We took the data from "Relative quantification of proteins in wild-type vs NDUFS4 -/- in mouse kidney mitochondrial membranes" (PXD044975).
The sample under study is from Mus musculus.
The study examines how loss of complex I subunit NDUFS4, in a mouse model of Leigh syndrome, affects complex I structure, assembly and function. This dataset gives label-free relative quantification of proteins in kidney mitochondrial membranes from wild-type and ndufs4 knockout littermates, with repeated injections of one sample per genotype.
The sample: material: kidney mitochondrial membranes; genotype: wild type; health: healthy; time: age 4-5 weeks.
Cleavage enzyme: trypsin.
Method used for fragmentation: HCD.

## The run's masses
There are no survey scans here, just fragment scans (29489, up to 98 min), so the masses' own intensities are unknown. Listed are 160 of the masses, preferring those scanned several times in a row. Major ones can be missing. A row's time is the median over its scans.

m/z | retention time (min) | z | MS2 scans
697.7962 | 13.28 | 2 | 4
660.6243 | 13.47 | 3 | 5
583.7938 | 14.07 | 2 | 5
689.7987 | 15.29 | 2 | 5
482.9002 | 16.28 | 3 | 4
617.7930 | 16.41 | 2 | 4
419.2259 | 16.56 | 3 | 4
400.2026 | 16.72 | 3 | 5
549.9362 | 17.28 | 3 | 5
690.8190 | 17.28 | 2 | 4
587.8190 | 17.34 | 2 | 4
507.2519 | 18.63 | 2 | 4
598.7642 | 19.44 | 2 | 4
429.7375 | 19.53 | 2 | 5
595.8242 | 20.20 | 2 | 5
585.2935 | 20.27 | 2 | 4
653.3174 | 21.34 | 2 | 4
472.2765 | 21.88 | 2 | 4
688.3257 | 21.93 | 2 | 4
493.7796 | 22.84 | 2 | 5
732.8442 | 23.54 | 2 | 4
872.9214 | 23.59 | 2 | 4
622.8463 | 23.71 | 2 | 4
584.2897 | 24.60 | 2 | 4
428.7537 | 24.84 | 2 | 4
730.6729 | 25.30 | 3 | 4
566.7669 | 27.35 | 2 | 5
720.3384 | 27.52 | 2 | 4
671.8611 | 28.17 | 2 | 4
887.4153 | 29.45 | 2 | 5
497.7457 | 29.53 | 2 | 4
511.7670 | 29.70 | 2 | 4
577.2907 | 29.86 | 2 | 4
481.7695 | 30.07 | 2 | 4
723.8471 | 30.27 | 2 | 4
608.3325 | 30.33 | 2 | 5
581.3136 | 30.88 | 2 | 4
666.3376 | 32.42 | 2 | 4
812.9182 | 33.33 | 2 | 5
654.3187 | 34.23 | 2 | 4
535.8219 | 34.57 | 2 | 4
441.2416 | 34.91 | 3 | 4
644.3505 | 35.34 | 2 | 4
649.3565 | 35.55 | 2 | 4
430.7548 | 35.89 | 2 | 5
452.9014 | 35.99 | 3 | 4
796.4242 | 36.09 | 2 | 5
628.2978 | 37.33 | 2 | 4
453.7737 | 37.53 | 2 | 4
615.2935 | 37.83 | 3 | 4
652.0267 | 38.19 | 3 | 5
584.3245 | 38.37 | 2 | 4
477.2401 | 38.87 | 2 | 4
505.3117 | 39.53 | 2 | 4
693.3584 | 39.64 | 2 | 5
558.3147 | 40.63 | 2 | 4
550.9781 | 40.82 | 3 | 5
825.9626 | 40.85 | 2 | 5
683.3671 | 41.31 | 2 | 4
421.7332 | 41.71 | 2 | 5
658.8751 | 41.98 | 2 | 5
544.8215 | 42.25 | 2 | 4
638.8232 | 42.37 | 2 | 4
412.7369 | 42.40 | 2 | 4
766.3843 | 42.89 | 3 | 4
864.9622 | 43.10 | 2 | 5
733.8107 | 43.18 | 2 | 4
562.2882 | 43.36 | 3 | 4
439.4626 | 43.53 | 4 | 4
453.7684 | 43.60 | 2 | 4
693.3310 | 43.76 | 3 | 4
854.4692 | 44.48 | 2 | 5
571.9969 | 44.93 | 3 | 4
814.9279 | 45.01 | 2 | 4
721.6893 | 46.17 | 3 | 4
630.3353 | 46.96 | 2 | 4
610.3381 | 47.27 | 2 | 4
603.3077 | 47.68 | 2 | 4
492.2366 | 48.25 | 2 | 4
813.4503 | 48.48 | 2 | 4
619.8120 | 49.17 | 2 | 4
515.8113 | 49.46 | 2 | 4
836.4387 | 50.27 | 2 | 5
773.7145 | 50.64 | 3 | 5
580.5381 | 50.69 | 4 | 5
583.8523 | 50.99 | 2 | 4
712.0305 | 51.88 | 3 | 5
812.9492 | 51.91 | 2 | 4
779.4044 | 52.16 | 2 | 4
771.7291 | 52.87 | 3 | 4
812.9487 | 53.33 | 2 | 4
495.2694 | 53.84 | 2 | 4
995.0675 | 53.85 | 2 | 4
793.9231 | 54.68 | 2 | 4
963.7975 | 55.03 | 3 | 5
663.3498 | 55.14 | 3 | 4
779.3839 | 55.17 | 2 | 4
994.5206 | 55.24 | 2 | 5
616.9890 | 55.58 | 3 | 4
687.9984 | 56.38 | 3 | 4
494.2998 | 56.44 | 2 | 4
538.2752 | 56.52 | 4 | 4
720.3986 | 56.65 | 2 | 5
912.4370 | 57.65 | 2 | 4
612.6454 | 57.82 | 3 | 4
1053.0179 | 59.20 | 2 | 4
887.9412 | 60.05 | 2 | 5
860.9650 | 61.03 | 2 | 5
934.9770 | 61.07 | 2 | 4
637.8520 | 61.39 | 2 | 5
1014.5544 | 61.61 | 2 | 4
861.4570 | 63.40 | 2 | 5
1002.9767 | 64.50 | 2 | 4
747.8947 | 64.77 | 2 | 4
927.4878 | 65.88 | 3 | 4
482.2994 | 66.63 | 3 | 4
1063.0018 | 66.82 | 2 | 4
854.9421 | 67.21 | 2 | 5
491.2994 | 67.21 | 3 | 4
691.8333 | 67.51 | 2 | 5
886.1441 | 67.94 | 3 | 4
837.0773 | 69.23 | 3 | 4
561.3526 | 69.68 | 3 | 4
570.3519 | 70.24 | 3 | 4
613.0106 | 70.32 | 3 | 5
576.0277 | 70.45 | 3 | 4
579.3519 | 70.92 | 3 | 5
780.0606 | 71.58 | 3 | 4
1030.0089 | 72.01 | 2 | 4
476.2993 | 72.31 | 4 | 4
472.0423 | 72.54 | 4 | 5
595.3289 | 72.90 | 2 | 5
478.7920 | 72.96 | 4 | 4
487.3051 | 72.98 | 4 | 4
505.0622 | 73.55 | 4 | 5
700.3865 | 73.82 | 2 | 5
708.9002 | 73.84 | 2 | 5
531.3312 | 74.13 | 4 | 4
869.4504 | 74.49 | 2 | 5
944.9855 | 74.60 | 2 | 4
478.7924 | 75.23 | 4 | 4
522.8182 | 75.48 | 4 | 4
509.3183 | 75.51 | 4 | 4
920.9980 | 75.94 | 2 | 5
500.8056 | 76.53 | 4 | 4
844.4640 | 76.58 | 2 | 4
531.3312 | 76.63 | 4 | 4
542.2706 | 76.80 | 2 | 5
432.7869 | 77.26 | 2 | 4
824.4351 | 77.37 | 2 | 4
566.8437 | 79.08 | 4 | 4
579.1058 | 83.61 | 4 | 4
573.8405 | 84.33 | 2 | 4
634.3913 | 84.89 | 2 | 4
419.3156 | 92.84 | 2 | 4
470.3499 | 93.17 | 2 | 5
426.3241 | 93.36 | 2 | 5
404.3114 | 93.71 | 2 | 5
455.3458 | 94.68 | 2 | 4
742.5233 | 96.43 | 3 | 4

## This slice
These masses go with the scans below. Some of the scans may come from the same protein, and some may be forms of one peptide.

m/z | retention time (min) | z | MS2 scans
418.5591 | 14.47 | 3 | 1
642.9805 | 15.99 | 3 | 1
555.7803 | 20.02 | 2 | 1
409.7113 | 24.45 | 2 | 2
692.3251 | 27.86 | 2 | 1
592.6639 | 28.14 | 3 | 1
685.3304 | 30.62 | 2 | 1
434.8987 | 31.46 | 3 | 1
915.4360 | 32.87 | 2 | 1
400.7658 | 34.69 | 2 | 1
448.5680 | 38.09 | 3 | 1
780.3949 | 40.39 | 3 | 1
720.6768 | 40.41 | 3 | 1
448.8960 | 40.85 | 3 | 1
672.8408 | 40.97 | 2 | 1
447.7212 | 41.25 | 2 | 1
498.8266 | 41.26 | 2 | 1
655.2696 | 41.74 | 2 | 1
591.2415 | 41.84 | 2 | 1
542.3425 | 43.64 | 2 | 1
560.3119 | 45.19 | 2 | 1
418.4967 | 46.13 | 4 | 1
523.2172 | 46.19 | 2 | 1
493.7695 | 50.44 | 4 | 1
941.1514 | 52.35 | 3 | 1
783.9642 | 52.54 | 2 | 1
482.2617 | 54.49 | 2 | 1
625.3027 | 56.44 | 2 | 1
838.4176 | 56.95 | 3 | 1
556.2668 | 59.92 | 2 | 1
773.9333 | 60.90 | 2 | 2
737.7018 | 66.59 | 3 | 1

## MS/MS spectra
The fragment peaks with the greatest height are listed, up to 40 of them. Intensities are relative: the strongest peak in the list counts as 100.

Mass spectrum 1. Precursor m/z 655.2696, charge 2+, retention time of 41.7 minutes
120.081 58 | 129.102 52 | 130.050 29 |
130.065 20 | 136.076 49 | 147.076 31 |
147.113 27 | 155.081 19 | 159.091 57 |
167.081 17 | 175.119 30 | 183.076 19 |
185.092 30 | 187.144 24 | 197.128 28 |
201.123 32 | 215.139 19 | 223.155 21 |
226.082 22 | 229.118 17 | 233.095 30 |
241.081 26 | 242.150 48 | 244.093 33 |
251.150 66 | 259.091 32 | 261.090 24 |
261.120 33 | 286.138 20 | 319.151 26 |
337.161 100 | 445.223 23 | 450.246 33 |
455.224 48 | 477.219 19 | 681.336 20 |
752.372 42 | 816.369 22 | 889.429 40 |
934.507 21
Peak annotations: 120.081 is imm(F) | 130.050 is y1-NH3 | 147.076 is y1 | 159.091 is imm(W) | 183.076 is b2-H2O | 244.093 is y2-NH3 | 261.120 is y2
Shortlist: {"EAEEEFWQNQ": "30%"}
Protein: NADH dehydrogenase [ubiquinone] 1 beta subcomplex subunit 9 (Ndufb9, Q9CQJ8), if the peptide is right

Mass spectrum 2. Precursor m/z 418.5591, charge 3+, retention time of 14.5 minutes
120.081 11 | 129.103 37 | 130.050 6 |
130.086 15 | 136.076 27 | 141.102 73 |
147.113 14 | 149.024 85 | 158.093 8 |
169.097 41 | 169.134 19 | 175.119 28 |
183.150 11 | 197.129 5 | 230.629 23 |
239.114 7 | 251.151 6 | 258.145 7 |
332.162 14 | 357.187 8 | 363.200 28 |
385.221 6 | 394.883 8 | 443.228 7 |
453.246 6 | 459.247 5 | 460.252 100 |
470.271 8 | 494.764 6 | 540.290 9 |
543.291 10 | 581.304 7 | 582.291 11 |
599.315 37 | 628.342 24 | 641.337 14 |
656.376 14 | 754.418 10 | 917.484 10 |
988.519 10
Peak annotations: 129.103 is y1-H2O | 130.086 is y1-NH3 | 136.076 is imm(Y) | 141.102 is a2 | 147.113 is y1 | 169.097 is b2 | 258.145 is y2-NH3 | 332.162 is int(PAY) | 385.221 is y3-H2O | 394.883 is y10^3 | 459.247 is y7^2 | 494.764 is y8^2 | 540.290 is y4 | 543.291 is y9^2 | 641.337 is y5 | 754.418 is y6 | 917.484 is y7 | 988.519 is y8
Shortlist: {"APPAYLTHQQK": "99%"}
Protein: NADH dehydrogenase [ubiquinone] 1 beta subcomplex subunit 9 (Ndufb9, Q9CQJ8)

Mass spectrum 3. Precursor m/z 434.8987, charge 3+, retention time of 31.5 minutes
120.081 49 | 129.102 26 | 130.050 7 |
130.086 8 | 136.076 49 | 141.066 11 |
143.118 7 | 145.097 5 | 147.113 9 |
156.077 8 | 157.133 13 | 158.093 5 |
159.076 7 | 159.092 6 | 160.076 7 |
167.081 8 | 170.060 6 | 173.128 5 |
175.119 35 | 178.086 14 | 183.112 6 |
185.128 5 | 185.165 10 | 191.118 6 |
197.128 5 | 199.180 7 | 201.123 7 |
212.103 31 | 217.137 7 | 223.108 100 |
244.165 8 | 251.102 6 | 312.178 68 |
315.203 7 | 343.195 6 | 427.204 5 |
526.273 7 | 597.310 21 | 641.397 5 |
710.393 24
Peak annotations: 136.076 is imm(Y) | 141.066 is int(GT-H2O) | 157.133 is int(AI-CO) | 158.093 is y1-NH3 | 159.076 is int(GT) | 175.119 is y1 | 185.128 is int(AI) | 223.108 is a2 | 251.102 is b2 | 312.178 is y2 | 343.195 is int(GTAI) | 427.204 is y3 | 526.273 is y4 | 597.310 is y5 | 710.393 is y6
Shortlist: {"SYGTAILAVDHR": "99%"}
Protein: Quinone oxidoreductase-like protein 2 (Cryzl2, Q3UNZ8)

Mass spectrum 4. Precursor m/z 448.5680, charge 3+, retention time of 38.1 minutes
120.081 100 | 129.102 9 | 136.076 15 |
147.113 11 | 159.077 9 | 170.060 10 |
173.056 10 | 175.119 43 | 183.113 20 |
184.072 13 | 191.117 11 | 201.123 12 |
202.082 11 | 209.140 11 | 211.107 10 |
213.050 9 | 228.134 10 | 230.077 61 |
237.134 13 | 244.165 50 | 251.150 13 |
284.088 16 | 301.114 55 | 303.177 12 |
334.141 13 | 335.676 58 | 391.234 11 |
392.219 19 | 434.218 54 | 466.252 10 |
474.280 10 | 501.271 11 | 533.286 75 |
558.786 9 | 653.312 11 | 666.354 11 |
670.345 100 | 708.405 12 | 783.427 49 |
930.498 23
Peak annotations: 120.081 is imm(F) | 175.119 is y1 | 202.082 is int(ND-CO) | 209.140 is int(HV-CO) | 211.107 is b2-NH3 | 228.134 is b2 | 230.077 is int(ND) | 237.134 is int(HV) | 251.150 is int(LH) | 301.114 is int(NDA) | 303.177 is y2 | 334.141 is int(DAF) | 335.676 is y5^2 | 392.219 is y6^2 | 434.218 is y3 | 501.271 is y8^2 | 533.286 is y4 | 558.786 is y9^2 | 670.345 is y5 | 783.427 is y6 | 930.498 is y7
Shortlist: {"INDAFLHVMQR": "99%"}
Protein: Quinone oxidoreductase-like protein 2 (Cryzl2, Q3UNZ8)

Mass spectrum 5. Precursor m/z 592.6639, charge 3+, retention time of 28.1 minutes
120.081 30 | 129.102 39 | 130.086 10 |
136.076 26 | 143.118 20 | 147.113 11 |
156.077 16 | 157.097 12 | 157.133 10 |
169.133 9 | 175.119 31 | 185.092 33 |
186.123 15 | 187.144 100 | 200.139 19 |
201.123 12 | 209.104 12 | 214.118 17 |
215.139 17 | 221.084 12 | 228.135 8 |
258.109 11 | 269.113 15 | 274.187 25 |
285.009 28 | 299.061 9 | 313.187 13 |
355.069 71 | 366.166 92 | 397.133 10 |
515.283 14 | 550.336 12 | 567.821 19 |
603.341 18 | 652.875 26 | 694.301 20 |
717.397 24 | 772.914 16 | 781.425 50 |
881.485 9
Peak annotations: 175.119 is y1 | 187.144 is a2 | 215.139 is b2 | 274.187 is y2 | 567.821 is y10^2 | 603.341 is y11^2 | 652.875 is y12^2 | 717.397 is y13^2 | 772.914 is y14-NH3^2 | 781.425 is y14^2 | 881.485 is y8
Shortlist: {"TIQEVAPRPVGPQEVR": "99%"}
Protein: Quinone oxidoreductase-like protein 2 (Cryzl2, Q3UNZ8)

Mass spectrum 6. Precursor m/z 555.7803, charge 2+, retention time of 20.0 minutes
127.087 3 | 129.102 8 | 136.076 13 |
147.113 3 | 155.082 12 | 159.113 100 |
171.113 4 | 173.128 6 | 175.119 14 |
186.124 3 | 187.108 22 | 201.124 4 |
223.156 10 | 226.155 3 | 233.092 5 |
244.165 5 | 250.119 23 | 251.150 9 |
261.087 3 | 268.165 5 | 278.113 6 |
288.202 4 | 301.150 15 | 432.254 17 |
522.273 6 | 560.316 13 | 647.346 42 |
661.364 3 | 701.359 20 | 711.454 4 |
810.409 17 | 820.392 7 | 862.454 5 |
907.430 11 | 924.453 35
Peak annotations: 136.076 is imm(Y) | 159.113 is a2 | 173.128 is int(SL-CO) | 175.119 is y1 | 187.108 is b2 | 201.124 is int(SL) | 250.119 is int(NY-CO) | 278.113 is int(NY) | 288.202 is y2 | 301.150 is b3 | 432.254 is y4 | 560.316 is y5 | 647.346 is y6 | 810.409 is y7 | 907.430 is y8-NH3 | 924.453 is y8
Shortlist: {"SVNYSQGSLR": "99%"}
Protein: Quinone oxidoreductase-like protein 2 (Cryzl2, Q3UNZ8)

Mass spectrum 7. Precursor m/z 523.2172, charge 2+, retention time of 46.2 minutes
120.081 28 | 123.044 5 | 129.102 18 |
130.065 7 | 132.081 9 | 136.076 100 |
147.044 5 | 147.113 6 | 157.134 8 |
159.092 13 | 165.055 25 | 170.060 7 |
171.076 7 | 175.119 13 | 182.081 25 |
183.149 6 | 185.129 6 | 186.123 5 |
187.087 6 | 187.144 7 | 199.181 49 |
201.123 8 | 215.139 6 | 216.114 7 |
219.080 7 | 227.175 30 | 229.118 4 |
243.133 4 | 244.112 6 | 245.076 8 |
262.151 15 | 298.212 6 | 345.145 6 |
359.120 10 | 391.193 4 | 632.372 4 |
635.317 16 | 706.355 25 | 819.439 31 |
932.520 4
Peak annotations: 136.076 is imm(Y) | 159.092 is imm(W) | 182.081 is y1 | 216.114 is a2 | 244.112 is b2 | 345.145 is y2 | 359.120 is int(DEN)
Shortlist: {"GWDENVYY": "40%"}
Protein: Protein NipSnap homolog 1 (Nipsnap1, O55125), if the peptide is right

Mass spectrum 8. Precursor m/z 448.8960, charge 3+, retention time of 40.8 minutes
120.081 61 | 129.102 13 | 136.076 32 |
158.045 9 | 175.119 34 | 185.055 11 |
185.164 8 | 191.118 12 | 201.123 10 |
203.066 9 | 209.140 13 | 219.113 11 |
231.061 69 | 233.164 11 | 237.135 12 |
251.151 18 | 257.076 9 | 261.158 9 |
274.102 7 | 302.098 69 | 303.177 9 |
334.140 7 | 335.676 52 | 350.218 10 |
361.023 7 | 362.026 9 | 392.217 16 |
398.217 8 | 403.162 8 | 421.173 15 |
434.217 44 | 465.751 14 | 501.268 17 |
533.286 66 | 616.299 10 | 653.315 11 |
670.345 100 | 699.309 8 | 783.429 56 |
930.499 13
Against scan 4, this peptide measures about 0.98 Da heavier. The peaks in common include scan 4's y3, y4, y5, y5^2, y6, y6^2, y7 and y8^2.
Peak annotations: 120.081 is imm(F) | 175.119 is y1 | 191.118 is int(AF-CO) | 201.123 is a2 | 203.066 is int(N(+0.98)D-CO) | 209.140 is int(HV-CO) | 219.113 is int(AF) | 231.061 is int(N(+0.98)D) | 233.164 is int(FL-CO) | 237.135 is int(HV) | 251.151 is int(LH) | 261.158 is int(FL) | 302.098 is int(N(+0.98)DA) | 303.177 is y2 | 334.140 is int(DAF) | 335.676 is y5^2 | 350.218 is int(LHV) | 392.217 is y6^2 | 398.217 is int(FLH) | 434.217 is y3 | 465.751 is y7^2 | 501.268 is y8^2 | 533.286 is y4 | 616.299 is y10^2 | 653.315 is y5-NH3 | 670.345 is y5 | 783.429 is y6 | 930.499 is y7
Shortlist: {"IN(+0.98)DAFLHVMQR": "98%"}
Protein: Quinone oxidoreductase-like protein 2 (Cryzl2, Q3UNZ8)

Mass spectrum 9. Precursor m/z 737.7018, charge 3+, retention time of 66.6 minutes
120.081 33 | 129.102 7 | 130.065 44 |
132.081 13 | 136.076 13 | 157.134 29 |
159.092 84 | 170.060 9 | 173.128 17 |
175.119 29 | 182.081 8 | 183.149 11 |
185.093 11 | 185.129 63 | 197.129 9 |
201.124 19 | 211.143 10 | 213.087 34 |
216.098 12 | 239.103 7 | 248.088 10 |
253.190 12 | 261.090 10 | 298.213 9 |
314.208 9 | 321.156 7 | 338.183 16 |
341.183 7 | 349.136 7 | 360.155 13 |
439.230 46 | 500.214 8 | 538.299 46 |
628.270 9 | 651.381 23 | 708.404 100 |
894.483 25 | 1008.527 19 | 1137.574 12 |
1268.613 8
Peak annotations: 120.081 is imm(F) | 136.076 is imm(Y) | 157.134 is a2 | 159.092 is imm(W) | 173.128 is int(VT-CO) | 175.119 is y1 | 183.149 is int(IP-CO) | 185.093 is int(PD-CO) | 185.129 is b2 | 201.124 is int(VT) | 211.143 is int(IP) | 213.087 is int(PD) | 216.098 is int(GTG) | 261.090 is int(ME) | 298.213 is b3 | 314.208 is int(LVT) | 321.156 is y2-NH3 | 338.183 is y2 | 360.155 is int(PDF) | 439.230 is y3 | 538.299 is y4 | 651.381 is y5 | 708.404 is y6 | 894.483 is y7 | 1008.527 is y8 | 1137.574 is y9 | 1268.613 is y10
Shortlist: {"IAIPDFGTGAMENWGLVTYR": "99%"}
Protein: Glutamyl aminopeptidase (Enpep, P16406)

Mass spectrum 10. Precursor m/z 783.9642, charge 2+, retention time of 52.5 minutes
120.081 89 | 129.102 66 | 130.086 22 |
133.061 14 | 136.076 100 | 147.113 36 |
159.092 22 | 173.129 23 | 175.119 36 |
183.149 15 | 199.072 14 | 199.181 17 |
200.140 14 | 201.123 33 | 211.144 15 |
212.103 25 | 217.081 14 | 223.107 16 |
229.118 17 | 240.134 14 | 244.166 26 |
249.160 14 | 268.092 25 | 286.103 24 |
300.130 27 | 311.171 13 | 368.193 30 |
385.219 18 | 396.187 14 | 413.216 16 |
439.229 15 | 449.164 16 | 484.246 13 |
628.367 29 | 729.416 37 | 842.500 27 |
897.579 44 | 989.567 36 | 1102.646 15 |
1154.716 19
Peak annotations: 129.102 is y1-H2O | 130.086 is y1-NH3 | 147.113 is y1 | 300.130 is b4 | 385.219 is a5 | 396.187 is b5-NH3 | 413.216 is b5 | 484.246 is b6 | 897.579 is y8 | 1154.716 is y11
Shortlist: {"AGGNIASVPSNLLLLK": "90%"}
Protein: Quinone oxidoreductase-like protein 2 (Cryzl2, Q3UNZ8)

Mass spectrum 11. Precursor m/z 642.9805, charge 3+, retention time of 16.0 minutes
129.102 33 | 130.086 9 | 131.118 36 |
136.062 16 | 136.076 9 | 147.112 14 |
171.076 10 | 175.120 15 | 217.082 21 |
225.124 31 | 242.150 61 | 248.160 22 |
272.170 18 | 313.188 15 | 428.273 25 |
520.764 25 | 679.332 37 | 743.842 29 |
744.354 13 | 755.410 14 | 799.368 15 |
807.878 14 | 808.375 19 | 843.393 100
Peak annotations: 175.120 is y1 | 217.082 is int(ES) | 225.124 is b2-NH3 | 242.150 is b2 | 272.170 is y2 | 313.188 is b3 | 428.273 is y3 | 520.764 is y10^2 | 679.332 is y13^2 | 743.842 is y14^2 | 799.368 is y15-NH3^2 | 807.878 is y15^2 | 808.375 is y15^2 isotope | 843.393 is y16^2
Shortlist: {"LQAQESTEGPGTGQDRPR": "90%"}
Protein: Sterol 26-hydroxylase, mitochondrial (Cyp27a1, Q9DBG1)

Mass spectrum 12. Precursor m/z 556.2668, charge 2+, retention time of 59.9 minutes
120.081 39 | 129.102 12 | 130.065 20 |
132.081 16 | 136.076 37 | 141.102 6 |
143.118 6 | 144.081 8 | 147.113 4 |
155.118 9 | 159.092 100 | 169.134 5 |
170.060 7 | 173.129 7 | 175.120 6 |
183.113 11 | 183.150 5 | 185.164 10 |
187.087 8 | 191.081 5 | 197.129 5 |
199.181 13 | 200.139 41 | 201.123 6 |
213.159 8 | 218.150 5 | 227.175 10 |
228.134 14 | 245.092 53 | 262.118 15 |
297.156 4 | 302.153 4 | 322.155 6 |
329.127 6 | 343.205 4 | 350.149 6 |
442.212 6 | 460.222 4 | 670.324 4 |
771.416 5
Peak annotations: 136.076 is imm(Y) | 159.092 is imm(W) | 200.139 is a2 | 228.134 is b2 | 262.118 is y2 | 297.156 is b3-H2O | 302.153 is int(MGL) | 670.324 is b7-NH3
Shortlist: {"NISAMGLYWG": "45%"}
Protein: Quinone oxidoreductase-like protein 2 (Cryzl2, Q3UNZ8), if the peptide is right

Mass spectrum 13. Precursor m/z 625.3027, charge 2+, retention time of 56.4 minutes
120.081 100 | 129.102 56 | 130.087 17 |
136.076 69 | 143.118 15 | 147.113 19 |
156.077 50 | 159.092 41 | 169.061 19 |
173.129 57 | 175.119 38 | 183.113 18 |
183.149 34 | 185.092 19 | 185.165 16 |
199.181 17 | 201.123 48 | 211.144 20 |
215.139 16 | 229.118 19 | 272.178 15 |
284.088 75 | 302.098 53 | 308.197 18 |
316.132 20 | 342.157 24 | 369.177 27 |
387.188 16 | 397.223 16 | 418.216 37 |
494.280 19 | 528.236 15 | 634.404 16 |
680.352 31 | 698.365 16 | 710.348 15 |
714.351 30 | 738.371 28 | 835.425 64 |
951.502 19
Peak annotations: 156.077 is y1 | 159.092 is imm(W) | 169.061 is b2-H2O | 284.088 is b3-H2O | 302.098 is b3 | 308.197 is int(LPP) | 342.157 is y2 | 397.223 is int(PLW) | 418.216 is y6^2 | 494.280 is int(PPLW) | 528.236 is y3 | 680.352 is int(PPLWW) | 738.371 is y5 | 835.425 is y6
Shortlist: {"EGDLPPLWWH": "99%"}
Protein: NADH dehydrogenase [ubiquinone] 1 beta subcomplex subunit 9 (Ndufb9, Q9CQJ8)

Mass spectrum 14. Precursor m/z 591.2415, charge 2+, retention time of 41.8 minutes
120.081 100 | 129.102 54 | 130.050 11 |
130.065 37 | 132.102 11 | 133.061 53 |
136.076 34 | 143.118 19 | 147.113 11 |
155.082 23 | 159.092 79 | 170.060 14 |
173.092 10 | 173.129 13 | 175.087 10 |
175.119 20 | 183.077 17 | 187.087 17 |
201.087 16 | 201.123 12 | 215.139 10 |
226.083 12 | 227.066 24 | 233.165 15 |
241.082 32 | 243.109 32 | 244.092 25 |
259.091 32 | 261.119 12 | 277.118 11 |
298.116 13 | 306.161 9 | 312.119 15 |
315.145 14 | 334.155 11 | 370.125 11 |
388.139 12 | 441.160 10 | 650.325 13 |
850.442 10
Peak annotations: 120.081 is imm(F) | 133.061 is y1 | 159.092 is imm(W) | 173.092 is a2 | 183.077 is b2-H2O | 201.087 is b2 | 243.109 is y2-H2O | 244.092 is y2-NH3 | 261.119 is y2 | 312.119 is b3-H2O | 441.160 is b4-H2O
Shortlist: {"EAEEEFWQN": "65%"}
Protein: NADH dehydrogenase [ubiquinone] 1 beta subcomplex subunit 9 (Ndufb9, Q9CQJ8), if the peptide is right

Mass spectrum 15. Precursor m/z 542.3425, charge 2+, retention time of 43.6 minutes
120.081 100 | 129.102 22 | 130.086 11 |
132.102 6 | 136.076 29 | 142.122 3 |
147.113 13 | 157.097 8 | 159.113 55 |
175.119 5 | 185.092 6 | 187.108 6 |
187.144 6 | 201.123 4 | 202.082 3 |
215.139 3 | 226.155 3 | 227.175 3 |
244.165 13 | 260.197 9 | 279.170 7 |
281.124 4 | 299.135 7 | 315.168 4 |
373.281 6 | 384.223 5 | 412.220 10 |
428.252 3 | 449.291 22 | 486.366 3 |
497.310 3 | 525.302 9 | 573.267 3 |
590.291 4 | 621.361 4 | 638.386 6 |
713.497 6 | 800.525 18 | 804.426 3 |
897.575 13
Peak annotations: 129.102 is y1-H2O | 130.086 is y1-NH3 | 147.113 is y1 | 159.113 is a2 | 187.108 is b2 | 260.197 is y2 | 281.124 is int(PSN-H2O) | 299.135 is int(PSN) | 315.168 is int(SNL) | 373.281 is y3 | 412.220 is int(PSNL) | 428.252 is int(SNLL) | 449.291 is y8^2 | 486.366 is y4 | 525.302 is int(PSNLL) | 638.386 is int(PSNLLL) | 713.497 is y6 | 800.525 is y7 | 897.575 is y8
Shortlist: {"SVPSNLLLLK": "99%"}
Protein: Quinone oxidoreductase-like protein 2 (Cryzl2, Q3UNZ8)

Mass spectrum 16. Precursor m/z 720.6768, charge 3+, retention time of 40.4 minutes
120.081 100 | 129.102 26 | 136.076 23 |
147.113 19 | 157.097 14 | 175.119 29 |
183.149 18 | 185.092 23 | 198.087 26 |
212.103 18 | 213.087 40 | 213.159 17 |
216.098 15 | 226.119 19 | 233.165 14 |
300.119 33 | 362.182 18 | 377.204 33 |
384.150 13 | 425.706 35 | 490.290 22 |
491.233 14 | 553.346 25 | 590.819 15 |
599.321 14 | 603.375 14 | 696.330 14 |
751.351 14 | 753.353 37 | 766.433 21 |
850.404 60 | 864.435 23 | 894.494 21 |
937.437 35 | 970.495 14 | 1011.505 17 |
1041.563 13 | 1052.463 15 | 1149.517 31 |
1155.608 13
Peak annotations: 120.081 is imm(F) | 136.076 is imm(Y) | 157.097 is int(SP-CO) | 175.119 is y1 | 185.092 is int(SP) | 198.087 is int(GGT-H2O) | 212.103 is int(PGG) | 213.087 is int(PD) | 216.098 is int(GGT) | 226.119 is y3^2 | 300.119 is int(PDS) | 425.706 is y8^2 | 491.233 is b4 | 599.321 is int(PQPYI) | 696.330 is y6 | 751.351 is b6 | 753.353 is y7 | 850.404 is y8 | 864.435 is b7 | 937.437 is y9 | 1011.505 is b8 | 1052.463 is y10 | 1149.517 is y11
Shortlist: {"QHPQPYIFPDSPGGTSFER": "99%"}
Protein: NADH dehydrogenase [ubiquinone] 1 beta subcomplex subunit 9 (Ndufb9, Q9CQJ8)

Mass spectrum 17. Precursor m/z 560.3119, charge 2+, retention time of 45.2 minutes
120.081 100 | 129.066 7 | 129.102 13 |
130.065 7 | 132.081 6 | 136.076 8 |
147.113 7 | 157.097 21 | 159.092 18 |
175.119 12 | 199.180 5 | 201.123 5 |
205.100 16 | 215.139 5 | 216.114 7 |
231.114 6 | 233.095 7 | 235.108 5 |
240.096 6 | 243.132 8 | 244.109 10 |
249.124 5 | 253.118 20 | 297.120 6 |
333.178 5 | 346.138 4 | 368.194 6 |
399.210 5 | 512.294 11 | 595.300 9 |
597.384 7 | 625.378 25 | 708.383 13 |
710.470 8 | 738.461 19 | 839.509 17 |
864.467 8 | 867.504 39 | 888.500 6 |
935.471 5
Peak annotations: 120.081 is imm(F) | 215.139 is int(LE-CO) | 235.108 is y2-H2O | 243.132 is int(LE) | 253.118 is y2 | 399.210 is b3 | 512.294 is b4 | 597.384 is a5 | 625.378 is b5 | 710.470 is a6 | 738.461 is b6 | 839.509 is a7 | 867.504 is b7
Shortlist: {"RNQLLLEFS": "99%"}
Protein: Protein NipSnap homolog 1 (Nipsnap1, O55125)

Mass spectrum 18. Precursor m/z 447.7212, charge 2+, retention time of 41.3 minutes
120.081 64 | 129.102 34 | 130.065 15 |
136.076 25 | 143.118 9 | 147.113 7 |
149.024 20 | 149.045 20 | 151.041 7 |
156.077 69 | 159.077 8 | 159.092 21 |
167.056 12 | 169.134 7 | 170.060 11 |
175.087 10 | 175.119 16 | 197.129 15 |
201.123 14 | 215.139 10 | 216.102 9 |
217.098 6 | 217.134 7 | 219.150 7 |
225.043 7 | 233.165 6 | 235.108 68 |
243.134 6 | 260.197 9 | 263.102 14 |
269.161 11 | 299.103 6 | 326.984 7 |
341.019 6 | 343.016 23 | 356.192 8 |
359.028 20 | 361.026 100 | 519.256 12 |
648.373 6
Peak annotations: 120.081 is imm(F) | 136.076 is imm(Y) | 156.077 is y1 | 235.108 is a2 | 263.102 is b2 | 269.161 is y2 | 356.192 is y3 | 519.256 is y4
Shortlist: {"DFIYSLH": "98%"}
Protein: Transmembrane protein 65 (Tmem65, Q4VAE3)

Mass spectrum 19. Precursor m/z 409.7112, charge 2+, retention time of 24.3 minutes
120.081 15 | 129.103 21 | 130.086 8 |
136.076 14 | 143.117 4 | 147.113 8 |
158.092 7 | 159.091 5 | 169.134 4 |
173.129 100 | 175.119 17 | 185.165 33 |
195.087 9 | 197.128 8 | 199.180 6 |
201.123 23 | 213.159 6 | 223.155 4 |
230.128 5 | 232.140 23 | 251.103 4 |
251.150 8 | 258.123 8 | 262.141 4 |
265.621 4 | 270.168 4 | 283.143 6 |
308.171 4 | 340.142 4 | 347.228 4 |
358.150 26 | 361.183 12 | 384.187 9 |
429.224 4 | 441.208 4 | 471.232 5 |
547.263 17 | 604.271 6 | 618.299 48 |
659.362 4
Peak annotations: 158.092 is y1-NH3 | 159.091 is imm(W) | 173.129 is a2 | 175.119 is y1 | 201.123 is b2 | 230.128 is int(AW-CO) | 232.140 is y2 | 258.123 is int(AW) | 265.621 is y4-NH3^2 | 361.183 is y3 | 547.263 is y4 | 618.299 is y5
Shortlist: {"SLAWEGR": "98%"}
Protein: Quinone oxidoreductase-like protein 2 (Cryzl2, Q3UNZ8)

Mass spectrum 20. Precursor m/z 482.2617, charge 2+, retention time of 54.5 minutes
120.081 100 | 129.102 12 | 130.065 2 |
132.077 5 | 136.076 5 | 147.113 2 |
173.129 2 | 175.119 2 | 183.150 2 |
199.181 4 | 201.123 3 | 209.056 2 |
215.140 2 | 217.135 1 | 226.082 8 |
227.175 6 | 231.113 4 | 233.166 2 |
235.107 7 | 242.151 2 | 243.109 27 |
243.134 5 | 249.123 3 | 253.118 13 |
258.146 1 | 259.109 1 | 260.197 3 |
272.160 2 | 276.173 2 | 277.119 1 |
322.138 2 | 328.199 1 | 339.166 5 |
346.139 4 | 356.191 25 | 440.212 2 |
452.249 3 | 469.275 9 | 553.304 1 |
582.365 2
Compared with scan 17, the neutral mass is about 156.10 Da lighter. Shared peaks include that scan's y2. Moved by the same mass: scan 17's b3 to 243.109 (b2 here), b4 to 356.191 (b3 here), b5 to 469.275 (b4 here), b6 to 582.365 (b5 here).
Peak annotations: 120.081 is imm(F) | 199.181 is int(LL-CO) | 215.140 is int(LE-CO) | 226.082 is b2-NH3 | 227.175 is int(LL) | 235.107 is y2-H2O | 242.151 is int(QL) | 243.109 is b2 | 243.134 is int(LE) | 249.123 is int(EF-CO) | 253.118 is y2 | 259.109 is int(EF-H2O) | 277.119 is int(EF) | 328.199 is a3 | 339.166 is b3-NH3 | 356.191 is b3 | 452.249 is b4-NH3 | 469.275 is b4 | 582.365 is b5
Shortlist: {"NQLLLEFS": "98%"}
Protein: Protein NipSnap homolog 1 (Nipsnap1, O55125) (or a close relative)

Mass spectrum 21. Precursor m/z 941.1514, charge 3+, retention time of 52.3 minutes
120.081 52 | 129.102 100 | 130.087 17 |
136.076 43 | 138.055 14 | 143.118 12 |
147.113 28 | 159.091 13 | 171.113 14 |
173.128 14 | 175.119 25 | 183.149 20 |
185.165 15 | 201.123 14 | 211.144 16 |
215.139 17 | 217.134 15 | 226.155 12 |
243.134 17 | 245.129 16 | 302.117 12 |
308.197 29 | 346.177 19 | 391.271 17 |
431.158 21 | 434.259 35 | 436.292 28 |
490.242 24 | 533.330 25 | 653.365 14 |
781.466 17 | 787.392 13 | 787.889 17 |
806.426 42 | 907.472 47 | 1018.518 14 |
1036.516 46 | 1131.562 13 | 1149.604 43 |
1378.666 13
Peak annotations: 120.081 is imm(F) | 129.102 is y1-H2O | 130.087 is y1-NH3 | 143.118 is int(AV-CO) | 147.113 is y1 | 171.113 is int(AV) | 173.128 is int(TV-CO) | 183.149 is int(PL-CO) | 201.123 is int(TV) | 211.144 is int(PL) | 215.139 is int(LE-CO) | 217.134 is int(PF-CO) | 226.155 is b2 | 243.134 is int(LE) | 245.129 is int(PF) | 302.117 is int(PGM(+15.99)) | 308.197 is int(PPL) | 346.177 is int(PFT) | 431.158 is int(PGM(+15.99)E) | 434.259 is y4 | 436.292 is b4 | 533.330 is y5 | 653.365 is int(PPLPFT) | 781.466 is b7 | 787.392 is b15^2 | 787.889 is b15^2 isotope | 806.426 is y8 | 907.472 is y9 | 1036.516 is y10 | 1149.604 is y11
Shortlist: {"KPPLPFTPGM(+15.99)EFSGAVLETGTDVSTVK": "90%"}
Protein: Quinone oxidoreductase-like protein 2 (Cryzl2, Q3UNZ8)

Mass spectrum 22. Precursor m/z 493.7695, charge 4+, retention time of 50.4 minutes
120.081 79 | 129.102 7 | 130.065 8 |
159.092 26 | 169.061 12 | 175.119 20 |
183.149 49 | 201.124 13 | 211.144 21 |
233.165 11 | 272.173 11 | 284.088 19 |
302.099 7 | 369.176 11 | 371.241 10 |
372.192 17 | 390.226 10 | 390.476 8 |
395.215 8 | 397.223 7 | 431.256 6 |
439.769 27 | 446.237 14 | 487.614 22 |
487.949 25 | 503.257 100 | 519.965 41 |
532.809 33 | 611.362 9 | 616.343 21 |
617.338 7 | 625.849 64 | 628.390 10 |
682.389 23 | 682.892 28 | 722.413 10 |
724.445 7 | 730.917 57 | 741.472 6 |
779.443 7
Peak annotations: 159.092 is imm(W) | 169.061 is b2-H2O | 175.119 is y1 | 183.149 is int(LP-CO) | 201.124 is int(VT) | 211.144 is int(LP) | 272.173 is y2 | 284.088 is b3-H2O | 302.099 is b3 | 371.241 is y6^2 | 397.223 is int(PLW) | 431.256 is y7-NH3^2 | 439.769 is y7^2 | 487.614 is y11^3 | 487.949 is y11^3 isotope | 519.965 is y12^3 | 532.809 is y8^2 | 611.362 is y5-NH3 | 617.338 is y9-NH3^2 | 625.849 is y9^2 | 628.390 is y5 | 682.389 is y10^2 | 682.892 is y10^2 isotope | 724.445 is y6-NH3 | 730.917 is y11^2 | 741.472 is y6 | 779.443 is y12^2
Shortlist: {"EGDLPPLWWHIVTRPR": "99%"}
Protein: NADH dehydrogenase [ubiquinone] 1 beta subcomplex subunit 9 (Ndufb9, Q9CQJ8)

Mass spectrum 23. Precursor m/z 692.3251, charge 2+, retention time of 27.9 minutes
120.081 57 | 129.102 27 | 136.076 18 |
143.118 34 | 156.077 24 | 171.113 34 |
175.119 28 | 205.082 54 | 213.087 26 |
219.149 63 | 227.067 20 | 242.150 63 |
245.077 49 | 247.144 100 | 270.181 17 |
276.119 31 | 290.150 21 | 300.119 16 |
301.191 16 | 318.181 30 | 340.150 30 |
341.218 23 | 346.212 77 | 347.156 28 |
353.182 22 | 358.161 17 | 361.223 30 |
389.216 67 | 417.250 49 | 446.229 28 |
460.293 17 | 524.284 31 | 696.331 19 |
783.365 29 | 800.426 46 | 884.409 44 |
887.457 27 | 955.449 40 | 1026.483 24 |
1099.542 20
Peak annotations: 136.076 is imm(Y) | 175.119 is y1 | 227.067 is b2-H2O | 245.077 is b2 | 340.150 is b3-H2O | 358.161 is b3 | 524.284 is y4 | 696.331 is y6 | 783.365 is y7 | 884.409 is y8 | 955.449 is y9 | 1026.483 is y10
Shortlist: {"EDLAATSGDSVYR": "99%"}
Protein: Glutamyl aminopeptidase (Enpep, P16406)

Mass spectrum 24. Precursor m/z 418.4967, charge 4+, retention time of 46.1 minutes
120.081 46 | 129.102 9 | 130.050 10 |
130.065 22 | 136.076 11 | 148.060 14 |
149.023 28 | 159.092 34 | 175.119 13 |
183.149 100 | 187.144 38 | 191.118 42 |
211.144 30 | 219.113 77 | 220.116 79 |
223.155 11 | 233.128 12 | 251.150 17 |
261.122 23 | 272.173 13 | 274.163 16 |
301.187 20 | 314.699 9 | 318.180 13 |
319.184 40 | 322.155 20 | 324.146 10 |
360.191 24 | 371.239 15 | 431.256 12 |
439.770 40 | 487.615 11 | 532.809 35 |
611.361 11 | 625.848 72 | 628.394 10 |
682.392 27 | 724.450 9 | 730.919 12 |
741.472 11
Relative to scan 22, this peptide measures about 301.09 Da lighter. The peaks in common include scan 22's y6, y6^2, y7^2, y8^2, y9^2, y10^2, y11^2 and y11^3.
Peak annotations: 159.092 is imm(W) | 175.119 is y1 | 183.149 is a2 | 211.144 is b2 | 223.155 is int(HI-CO) | 251.150 is int(HI) | 272.173 is y2 | 314.699 is y5^2 | 324.146 is int(WH) | 371.239 is y6^2 | 431.256 is y7-NH3^2 | 439.770 is y7^2 | 487.615 is y11^3 | 532.809 is y8^2 | 611.361 is y5-NH3 | 625.848 is y9^2 | 628.394 is y5 | 682.392 is y10^2 | 724.450 is y6-NH3 | 730.919 is y11^2 | 741.472 is y6
Shortlist: {"LPPLWWHIVTRPR": "99%"}
Protein: NADH dehydrogenase [ubiquinone] 1 beta subcomplex subunit 9 (Ndufb9, Q9CQJ8)

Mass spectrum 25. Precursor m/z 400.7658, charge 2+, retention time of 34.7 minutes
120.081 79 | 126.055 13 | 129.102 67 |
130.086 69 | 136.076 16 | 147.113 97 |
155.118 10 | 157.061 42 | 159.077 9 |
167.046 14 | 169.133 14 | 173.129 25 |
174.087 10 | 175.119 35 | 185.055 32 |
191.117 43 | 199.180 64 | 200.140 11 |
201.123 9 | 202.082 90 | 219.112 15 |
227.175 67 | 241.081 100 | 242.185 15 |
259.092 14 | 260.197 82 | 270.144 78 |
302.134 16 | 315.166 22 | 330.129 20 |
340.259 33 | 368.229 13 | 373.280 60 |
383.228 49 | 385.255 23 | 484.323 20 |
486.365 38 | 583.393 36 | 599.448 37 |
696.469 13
Compared with scan 15, this peptide measures about 283.15 Da lighter. Shared peaks include that scan's y1, y2, y3 and y4.
Peak annotations: 129.102 is y1-H2O | 130.086 is y1-NH3 | 147.113 is y1 | 174.087 is a2 | 185.055 is b2-NH3 | 202.082 is b2 | 242.185 is y2-H2O | 260.197 is y2 | 315.166 is b3 | 340.259 is int(LLL) | 373.280 is y3 | 486.365 is y4 | 599.448 is y5 | 696.469 is y6-NH3
Shortlist: {"SNLLLLK": "98%"}
Protein: Quinone oxidoreductase-like protein 2 (Cryzl2, Q3UNZ8) (or a close relative)

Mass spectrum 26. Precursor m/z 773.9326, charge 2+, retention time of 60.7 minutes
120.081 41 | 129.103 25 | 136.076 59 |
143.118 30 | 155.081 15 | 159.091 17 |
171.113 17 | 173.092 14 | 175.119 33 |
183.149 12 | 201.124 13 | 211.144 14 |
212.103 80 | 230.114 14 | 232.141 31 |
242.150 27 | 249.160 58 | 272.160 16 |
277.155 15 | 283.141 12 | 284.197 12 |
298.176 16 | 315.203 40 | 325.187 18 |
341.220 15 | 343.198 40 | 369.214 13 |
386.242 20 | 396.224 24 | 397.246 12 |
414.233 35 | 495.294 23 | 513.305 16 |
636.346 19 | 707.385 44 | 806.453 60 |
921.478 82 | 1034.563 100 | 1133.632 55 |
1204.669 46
Peak annotations: 120.081 is imm(F) | 143.118 is int(GL-CO) | 155.081 is b2-H2O | 171.113 is int(GL) | 173.092 is b2 | 175.119 is y1 | 212.103 is b3-H2O | 230.114 is b3 | 242.150 is int(GLA) | 272.160 is int(TGL) | 284.197 is int(LAV) | 315.203 is a4 | 325.187 is b4-H2O | 341.220 is int(GLAV) | 343.198 is b4 | 386.242 is a5 | 396.224 is b5-H2O | 414.233 is b5 | 495.294 is b6-H2O | 513.305 is b6 | 636.346 is y5 | 707.385 is y6 | 806.453 is y7 | 921.478 is y8 | 1034.563 is y9 | 1133.632 is y10 | 1204.669 is y11
Shortlist: {"ATGLAVIDVATNVFR": "99%"}
Protein: Quinone oxidoreductase-like protein 2 (Cryzl2, Q3UNZ8)

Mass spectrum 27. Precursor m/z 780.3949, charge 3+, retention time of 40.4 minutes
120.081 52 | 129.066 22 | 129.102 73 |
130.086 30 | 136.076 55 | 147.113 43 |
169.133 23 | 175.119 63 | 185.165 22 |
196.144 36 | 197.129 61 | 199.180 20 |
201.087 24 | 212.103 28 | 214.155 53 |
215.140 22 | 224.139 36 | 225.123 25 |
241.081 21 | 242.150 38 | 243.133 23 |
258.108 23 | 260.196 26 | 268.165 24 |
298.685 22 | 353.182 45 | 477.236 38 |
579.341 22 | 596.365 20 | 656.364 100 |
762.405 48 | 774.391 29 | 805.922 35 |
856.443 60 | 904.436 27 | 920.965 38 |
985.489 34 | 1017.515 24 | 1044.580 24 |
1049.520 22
Peak annotations: 175.119 is y1 | 201.087 is int(EA) | 214.155 is a2 | 224.139 is b2-H2O | 225.123 is b2-NH3 | 242.150 is b2 | 258.108 is int(QE) | 298.685 is y5^2 | 353.182 is b3-NH3 | 579.341 is y5-NH3 | 596.365 is y5 | 656.364 is y12^2 | 762.405 is y14^2 | 774.391 is precursor-H2O^3 | 805.922 is y15^2 | 856.443 is y16^2 | 920.965 is y17^2 | 985.489 is y18^2 | 1049.520 is y19^2
Shortlist: {"QLQEETSPDGIMTEALPPARR": "90%"}
Protein: NADH dehydrogenase [ubiquinone] 1 beta subcomplex subunit 9 (Ndufb9, Q9CQJ8)

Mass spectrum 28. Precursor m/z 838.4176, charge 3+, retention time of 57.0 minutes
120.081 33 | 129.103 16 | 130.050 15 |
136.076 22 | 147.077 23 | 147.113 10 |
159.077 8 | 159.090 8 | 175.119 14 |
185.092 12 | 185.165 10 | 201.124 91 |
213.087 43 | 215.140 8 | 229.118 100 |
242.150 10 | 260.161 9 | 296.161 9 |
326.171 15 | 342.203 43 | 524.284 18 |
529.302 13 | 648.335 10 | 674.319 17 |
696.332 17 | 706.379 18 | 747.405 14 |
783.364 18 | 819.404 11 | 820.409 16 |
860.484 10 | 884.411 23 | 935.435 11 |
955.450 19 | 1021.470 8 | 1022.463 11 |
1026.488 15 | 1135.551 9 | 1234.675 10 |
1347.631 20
Compared with scan 23, the neutral mass is about 1129.60 Da heavier. The peaks in common include scan 23's y1, y4, y6, y7, y8, y9 and y10.
Peak annotations: 120.081 is b2-H2O^2 | 136.076 is imm(Y) | 175.119 is y1 | 185.092 is b3-NH3^2 | 524.284 is y4 | 648.335 is b5 | 696.332 is y6 | 747.405 is b6 | 783.364 is y7 | 860.484 is b7 | 884.411 is y8 | 955.450 is y9 | 1026.488 is y10
Shortlist: {"KQEYVVIQAAEDLAATSGDSVYR": "90%"}
Protein: Glutamyl aminopeptidase (Enpep, P16406)

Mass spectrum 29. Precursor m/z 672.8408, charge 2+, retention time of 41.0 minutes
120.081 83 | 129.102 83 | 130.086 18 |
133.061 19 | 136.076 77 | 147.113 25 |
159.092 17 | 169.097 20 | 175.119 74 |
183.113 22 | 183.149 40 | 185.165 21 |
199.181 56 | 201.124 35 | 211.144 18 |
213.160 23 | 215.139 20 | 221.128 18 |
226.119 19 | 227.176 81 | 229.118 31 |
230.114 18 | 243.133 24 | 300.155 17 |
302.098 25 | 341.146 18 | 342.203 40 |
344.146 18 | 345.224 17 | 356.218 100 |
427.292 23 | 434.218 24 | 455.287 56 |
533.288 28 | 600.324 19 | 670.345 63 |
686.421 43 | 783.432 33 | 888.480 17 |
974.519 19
The same neutral mass as scan 8, at another charge and at about the same time. Shared peaks include scan 8's y1, y3, y4, y5 and y6.
Peak annotations: 120.081 is imm(F) | 175.119 is y1 | 201.124 is a2 | 229.118 is b2 | 302.098 is int(N(+0.98)DA) | 344.146 is b3 | 434.218 is y3 | 533.288 is y4 | 670.345 is y5 | 783.432 is y6
Shortlist: {"IN(+0.98)DAFLHVMQR": "98%"}
Protein: Quinone oxidoreductase-like protein 2 (Cryzl2, Q3UNZ8)

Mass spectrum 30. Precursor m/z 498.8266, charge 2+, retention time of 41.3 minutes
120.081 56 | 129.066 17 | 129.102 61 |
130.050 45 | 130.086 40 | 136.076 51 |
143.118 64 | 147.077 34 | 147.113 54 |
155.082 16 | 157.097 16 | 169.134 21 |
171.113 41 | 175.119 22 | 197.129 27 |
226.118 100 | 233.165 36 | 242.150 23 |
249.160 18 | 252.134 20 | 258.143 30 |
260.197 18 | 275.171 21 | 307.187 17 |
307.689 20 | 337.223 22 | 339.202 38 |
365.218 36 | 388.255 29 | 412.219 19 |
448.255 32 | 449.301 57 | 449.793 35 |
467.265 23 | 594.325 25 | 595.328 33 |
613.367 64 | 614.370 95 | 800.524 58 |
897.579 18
Relative to scan 15, this peptide measures about 87.03 Da lighter. Shared peaks include scan 15's y1, y2, y7 and y8.
Peak annotations: 129.102 is y1-H2O | 130.086 is y1-NH3 | 147.113 is y1 | 169.134 is a2 | 197.129 is b2 | 260.197 is y2 | 412.219 is int(PSNL) | 800.524 is y7 | 897.579 is y8
Shortlist: {"VPSNLLLLK": "99%"}
Protein: Quinone oxidoreductase-like protein 2 (Cryzl2, Q3UNZ8)

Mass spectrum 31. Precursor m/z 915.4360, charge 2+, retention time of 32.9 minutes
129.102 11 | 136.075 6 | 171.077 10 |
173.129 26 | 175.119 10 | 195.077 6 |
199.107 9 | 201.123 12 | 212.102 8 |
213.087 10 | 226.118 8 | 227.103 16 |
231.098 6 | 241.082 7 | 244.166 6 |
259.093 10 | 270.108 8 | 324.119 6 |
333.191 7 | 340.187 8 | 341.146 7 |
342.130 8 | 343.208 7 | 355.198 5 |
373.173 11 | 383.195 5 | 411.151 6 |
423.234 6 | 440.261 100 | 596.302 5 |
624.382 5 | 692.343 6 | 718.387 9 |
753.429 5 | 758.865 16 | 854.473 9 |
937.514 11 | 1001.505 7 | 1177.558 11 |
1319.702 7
Peak annotations: 175.119 is y1 | 213.087 is int(PD) | 231.098 is a2 | 241.082 is b2-H2O | 259.093 is b2 | 270.108 is int(PDG) | 342.130 is b3-H2O | 343.208 is y3 | 383.195 is int(PDGI) | 423.234 is y4-NH3 | 440.261 is y4 | 624.382 is y6 | 753.429 is y7 | 854.473 is y8 | 937.514 is y9-CH4SO | 1001.505 is y9 | 1319.702 is y13-CH4SO
Shortlist: {"EETSPDGIM(+15.99)TEALPPAR": "99%"}
Protein: NADH dehydrogenase [ubiquinone] 1 beta subcomplex subunit 9 (Ndufb9, Q9CQJ8)

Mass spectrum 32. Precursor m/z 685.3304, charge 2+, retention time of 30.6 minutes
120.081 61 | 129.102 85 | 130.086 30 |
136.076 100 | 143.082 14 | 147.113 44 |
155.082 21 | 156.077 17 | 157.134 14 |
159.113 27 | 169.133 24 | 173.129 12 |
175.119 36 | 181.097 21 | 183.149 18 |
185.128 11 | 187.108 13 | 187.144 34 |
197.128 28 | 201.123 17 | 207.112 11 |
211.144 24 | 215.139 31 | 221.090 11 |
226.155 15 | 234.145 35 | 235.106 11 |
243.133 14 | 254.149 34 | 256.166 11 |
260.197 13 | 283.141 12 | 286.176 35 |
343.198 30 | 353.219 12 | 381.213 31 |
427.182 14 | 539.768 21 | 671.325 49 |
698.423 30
Peak annotations: 120.081 is imm(F) | 129.102 is y1-H2O | 130.086 is y1-NH3 | 136.076 is imm(Y) | 147.113 is y1 | 234.145 is y2 | 381.213 is y3 | 539.768 is y9^2
Shortlist: {"YQHQDFAVFSK": "90%"}
Protein: Quinone oxidoreductase-like protein 2 (Cryzl2, Q3UNZ8)

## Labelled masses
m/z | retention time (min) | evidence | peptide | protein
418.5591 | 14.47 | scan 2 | APPAYLTHQQK | Ndufb9
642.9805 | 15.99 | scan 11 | LQAQESTEGPGTGQDRPR | Cyp27a1
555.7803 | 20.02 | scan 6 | SVNYSQGSLR | Cryzl2
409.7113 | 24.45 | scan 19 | SLAWEGR | Cryzl2
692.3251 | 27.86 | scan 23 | EDLAATSGDSVYR | Enpep
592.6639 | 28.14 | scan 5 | TIQEVAPRPVGPQEVR | Cryzl2
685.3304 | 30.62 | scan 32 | YQHQDFAVFSK | Cryzl2
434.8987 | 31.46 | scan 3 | SYGTAILAVDHR | Cryzl2
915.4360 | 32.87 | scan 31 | EETSPDGIM(+15.99)TEALPPAR | Ndufb9
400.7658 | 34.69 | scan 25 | SNLLLLK | Cryzl2 (or a close relative)
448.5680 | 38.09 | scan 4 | INDAFLHVMQR | Cryzl2
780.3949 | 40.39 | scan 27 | QLQEETSPDGIMTEALPPARR | Ndufb9
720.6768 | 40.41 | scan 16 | QHPQPYIFPDSPGGTSFER | Ndufb9
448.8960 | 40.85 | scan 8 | IN(+0.98)DAFLHVMQR | Cryzl2
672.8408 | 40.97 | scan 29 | IN(+0.98)DAFLHVMQR | Cryzl2
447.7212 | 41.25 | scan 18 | DFIYSLH | Tmem65
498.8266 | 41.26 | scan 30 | VPSNLLLLK | Cryzl2
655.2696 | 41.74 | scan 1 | EAEEEFWQNQ (only a guess) | Ndufb9, if the peptide is right
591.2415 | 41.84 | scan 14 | EAEEEFWQN (uncertain) | Ndufb9, if the peptide is right
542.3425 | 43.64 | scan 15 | SVPSNLLLLK | Cryzl2
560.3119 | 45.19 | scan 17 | RNQLLLEFS | Nipsnap1
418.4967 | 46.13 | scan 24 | LPPLWWHIVTRPR | Ndufb9
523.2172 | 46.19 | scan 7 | GWDENVYY (only a guess) | Nipsnap1, if the peptide is right
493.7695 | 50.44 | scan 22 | EGDLPPLWWHIVTRPR | Ndufb9
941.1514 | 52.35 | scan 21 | KPPLPFTPGM(+15.99)EFSGAVLETGTDVSTVK | Cryzl2
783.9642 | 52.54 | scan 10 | AGGNIASVPSNLLLLK | Cryzl2
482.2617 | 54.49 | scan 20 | NQLLLEFS | Nipsnap1 (or a close relative)
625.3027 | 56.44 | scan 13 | EGDLPPLWWH | Ndufb9
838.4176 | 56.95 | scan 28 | KQEYVVIQAAEDLAATSGDSVYR | Enpep
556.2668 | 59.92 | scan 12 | NISAMGLYWG (only a guess) | Cryzl2, if the peptide is right
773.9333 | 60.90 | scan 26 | ATGLAVIDVATNVFR | Cryzl2
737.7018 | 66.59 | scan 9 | IAIPDFGTGAMENWGLVTYR | Enpep

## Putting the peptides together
- Scans 2, 13, 16, 22, 24, 27 and 31: 7 peptides of NADH dehydrogenase [ubiquinone] 1 beta subcomplex subunit 9 (Ndufb9, Q9CQJ8). These scans cover residues 5-15, 75-93 and 139-175 of its 179 residues. Scans 1 and 14 may belong here too.
- Scans 3, 4, 5, 6, 8, 10, 15, 19, 21, 25, 26, 29, 30 and 32: 12 peptides of Quinone oxidoreductase-like protein 2 (Cryzl2, Q3UNZ8). These scans cover residues 40-55, 78-104, 147-158, 175-189, 213-222, 252-258, 265-280, 292-302 and 329-339 of its 350 residues. 1 of the peptides could also come from a close relative. Scan 12 may belong here too.
- Scans 9, 23 and 28: 3 peptides of Glutamyl aminopeptidase (Enpep, P16406). These scans cover residues 157-179 and 341-360 of its 945 residues.
- Scans 17 and 20: 2 peptides of Protein NipSnap homolog 1 (Nipsnap1, O55125). These scans cover residues 163-171 of its 284 residues. 1 of the peptides could also come from a close relative. Scan 7 may belong here too.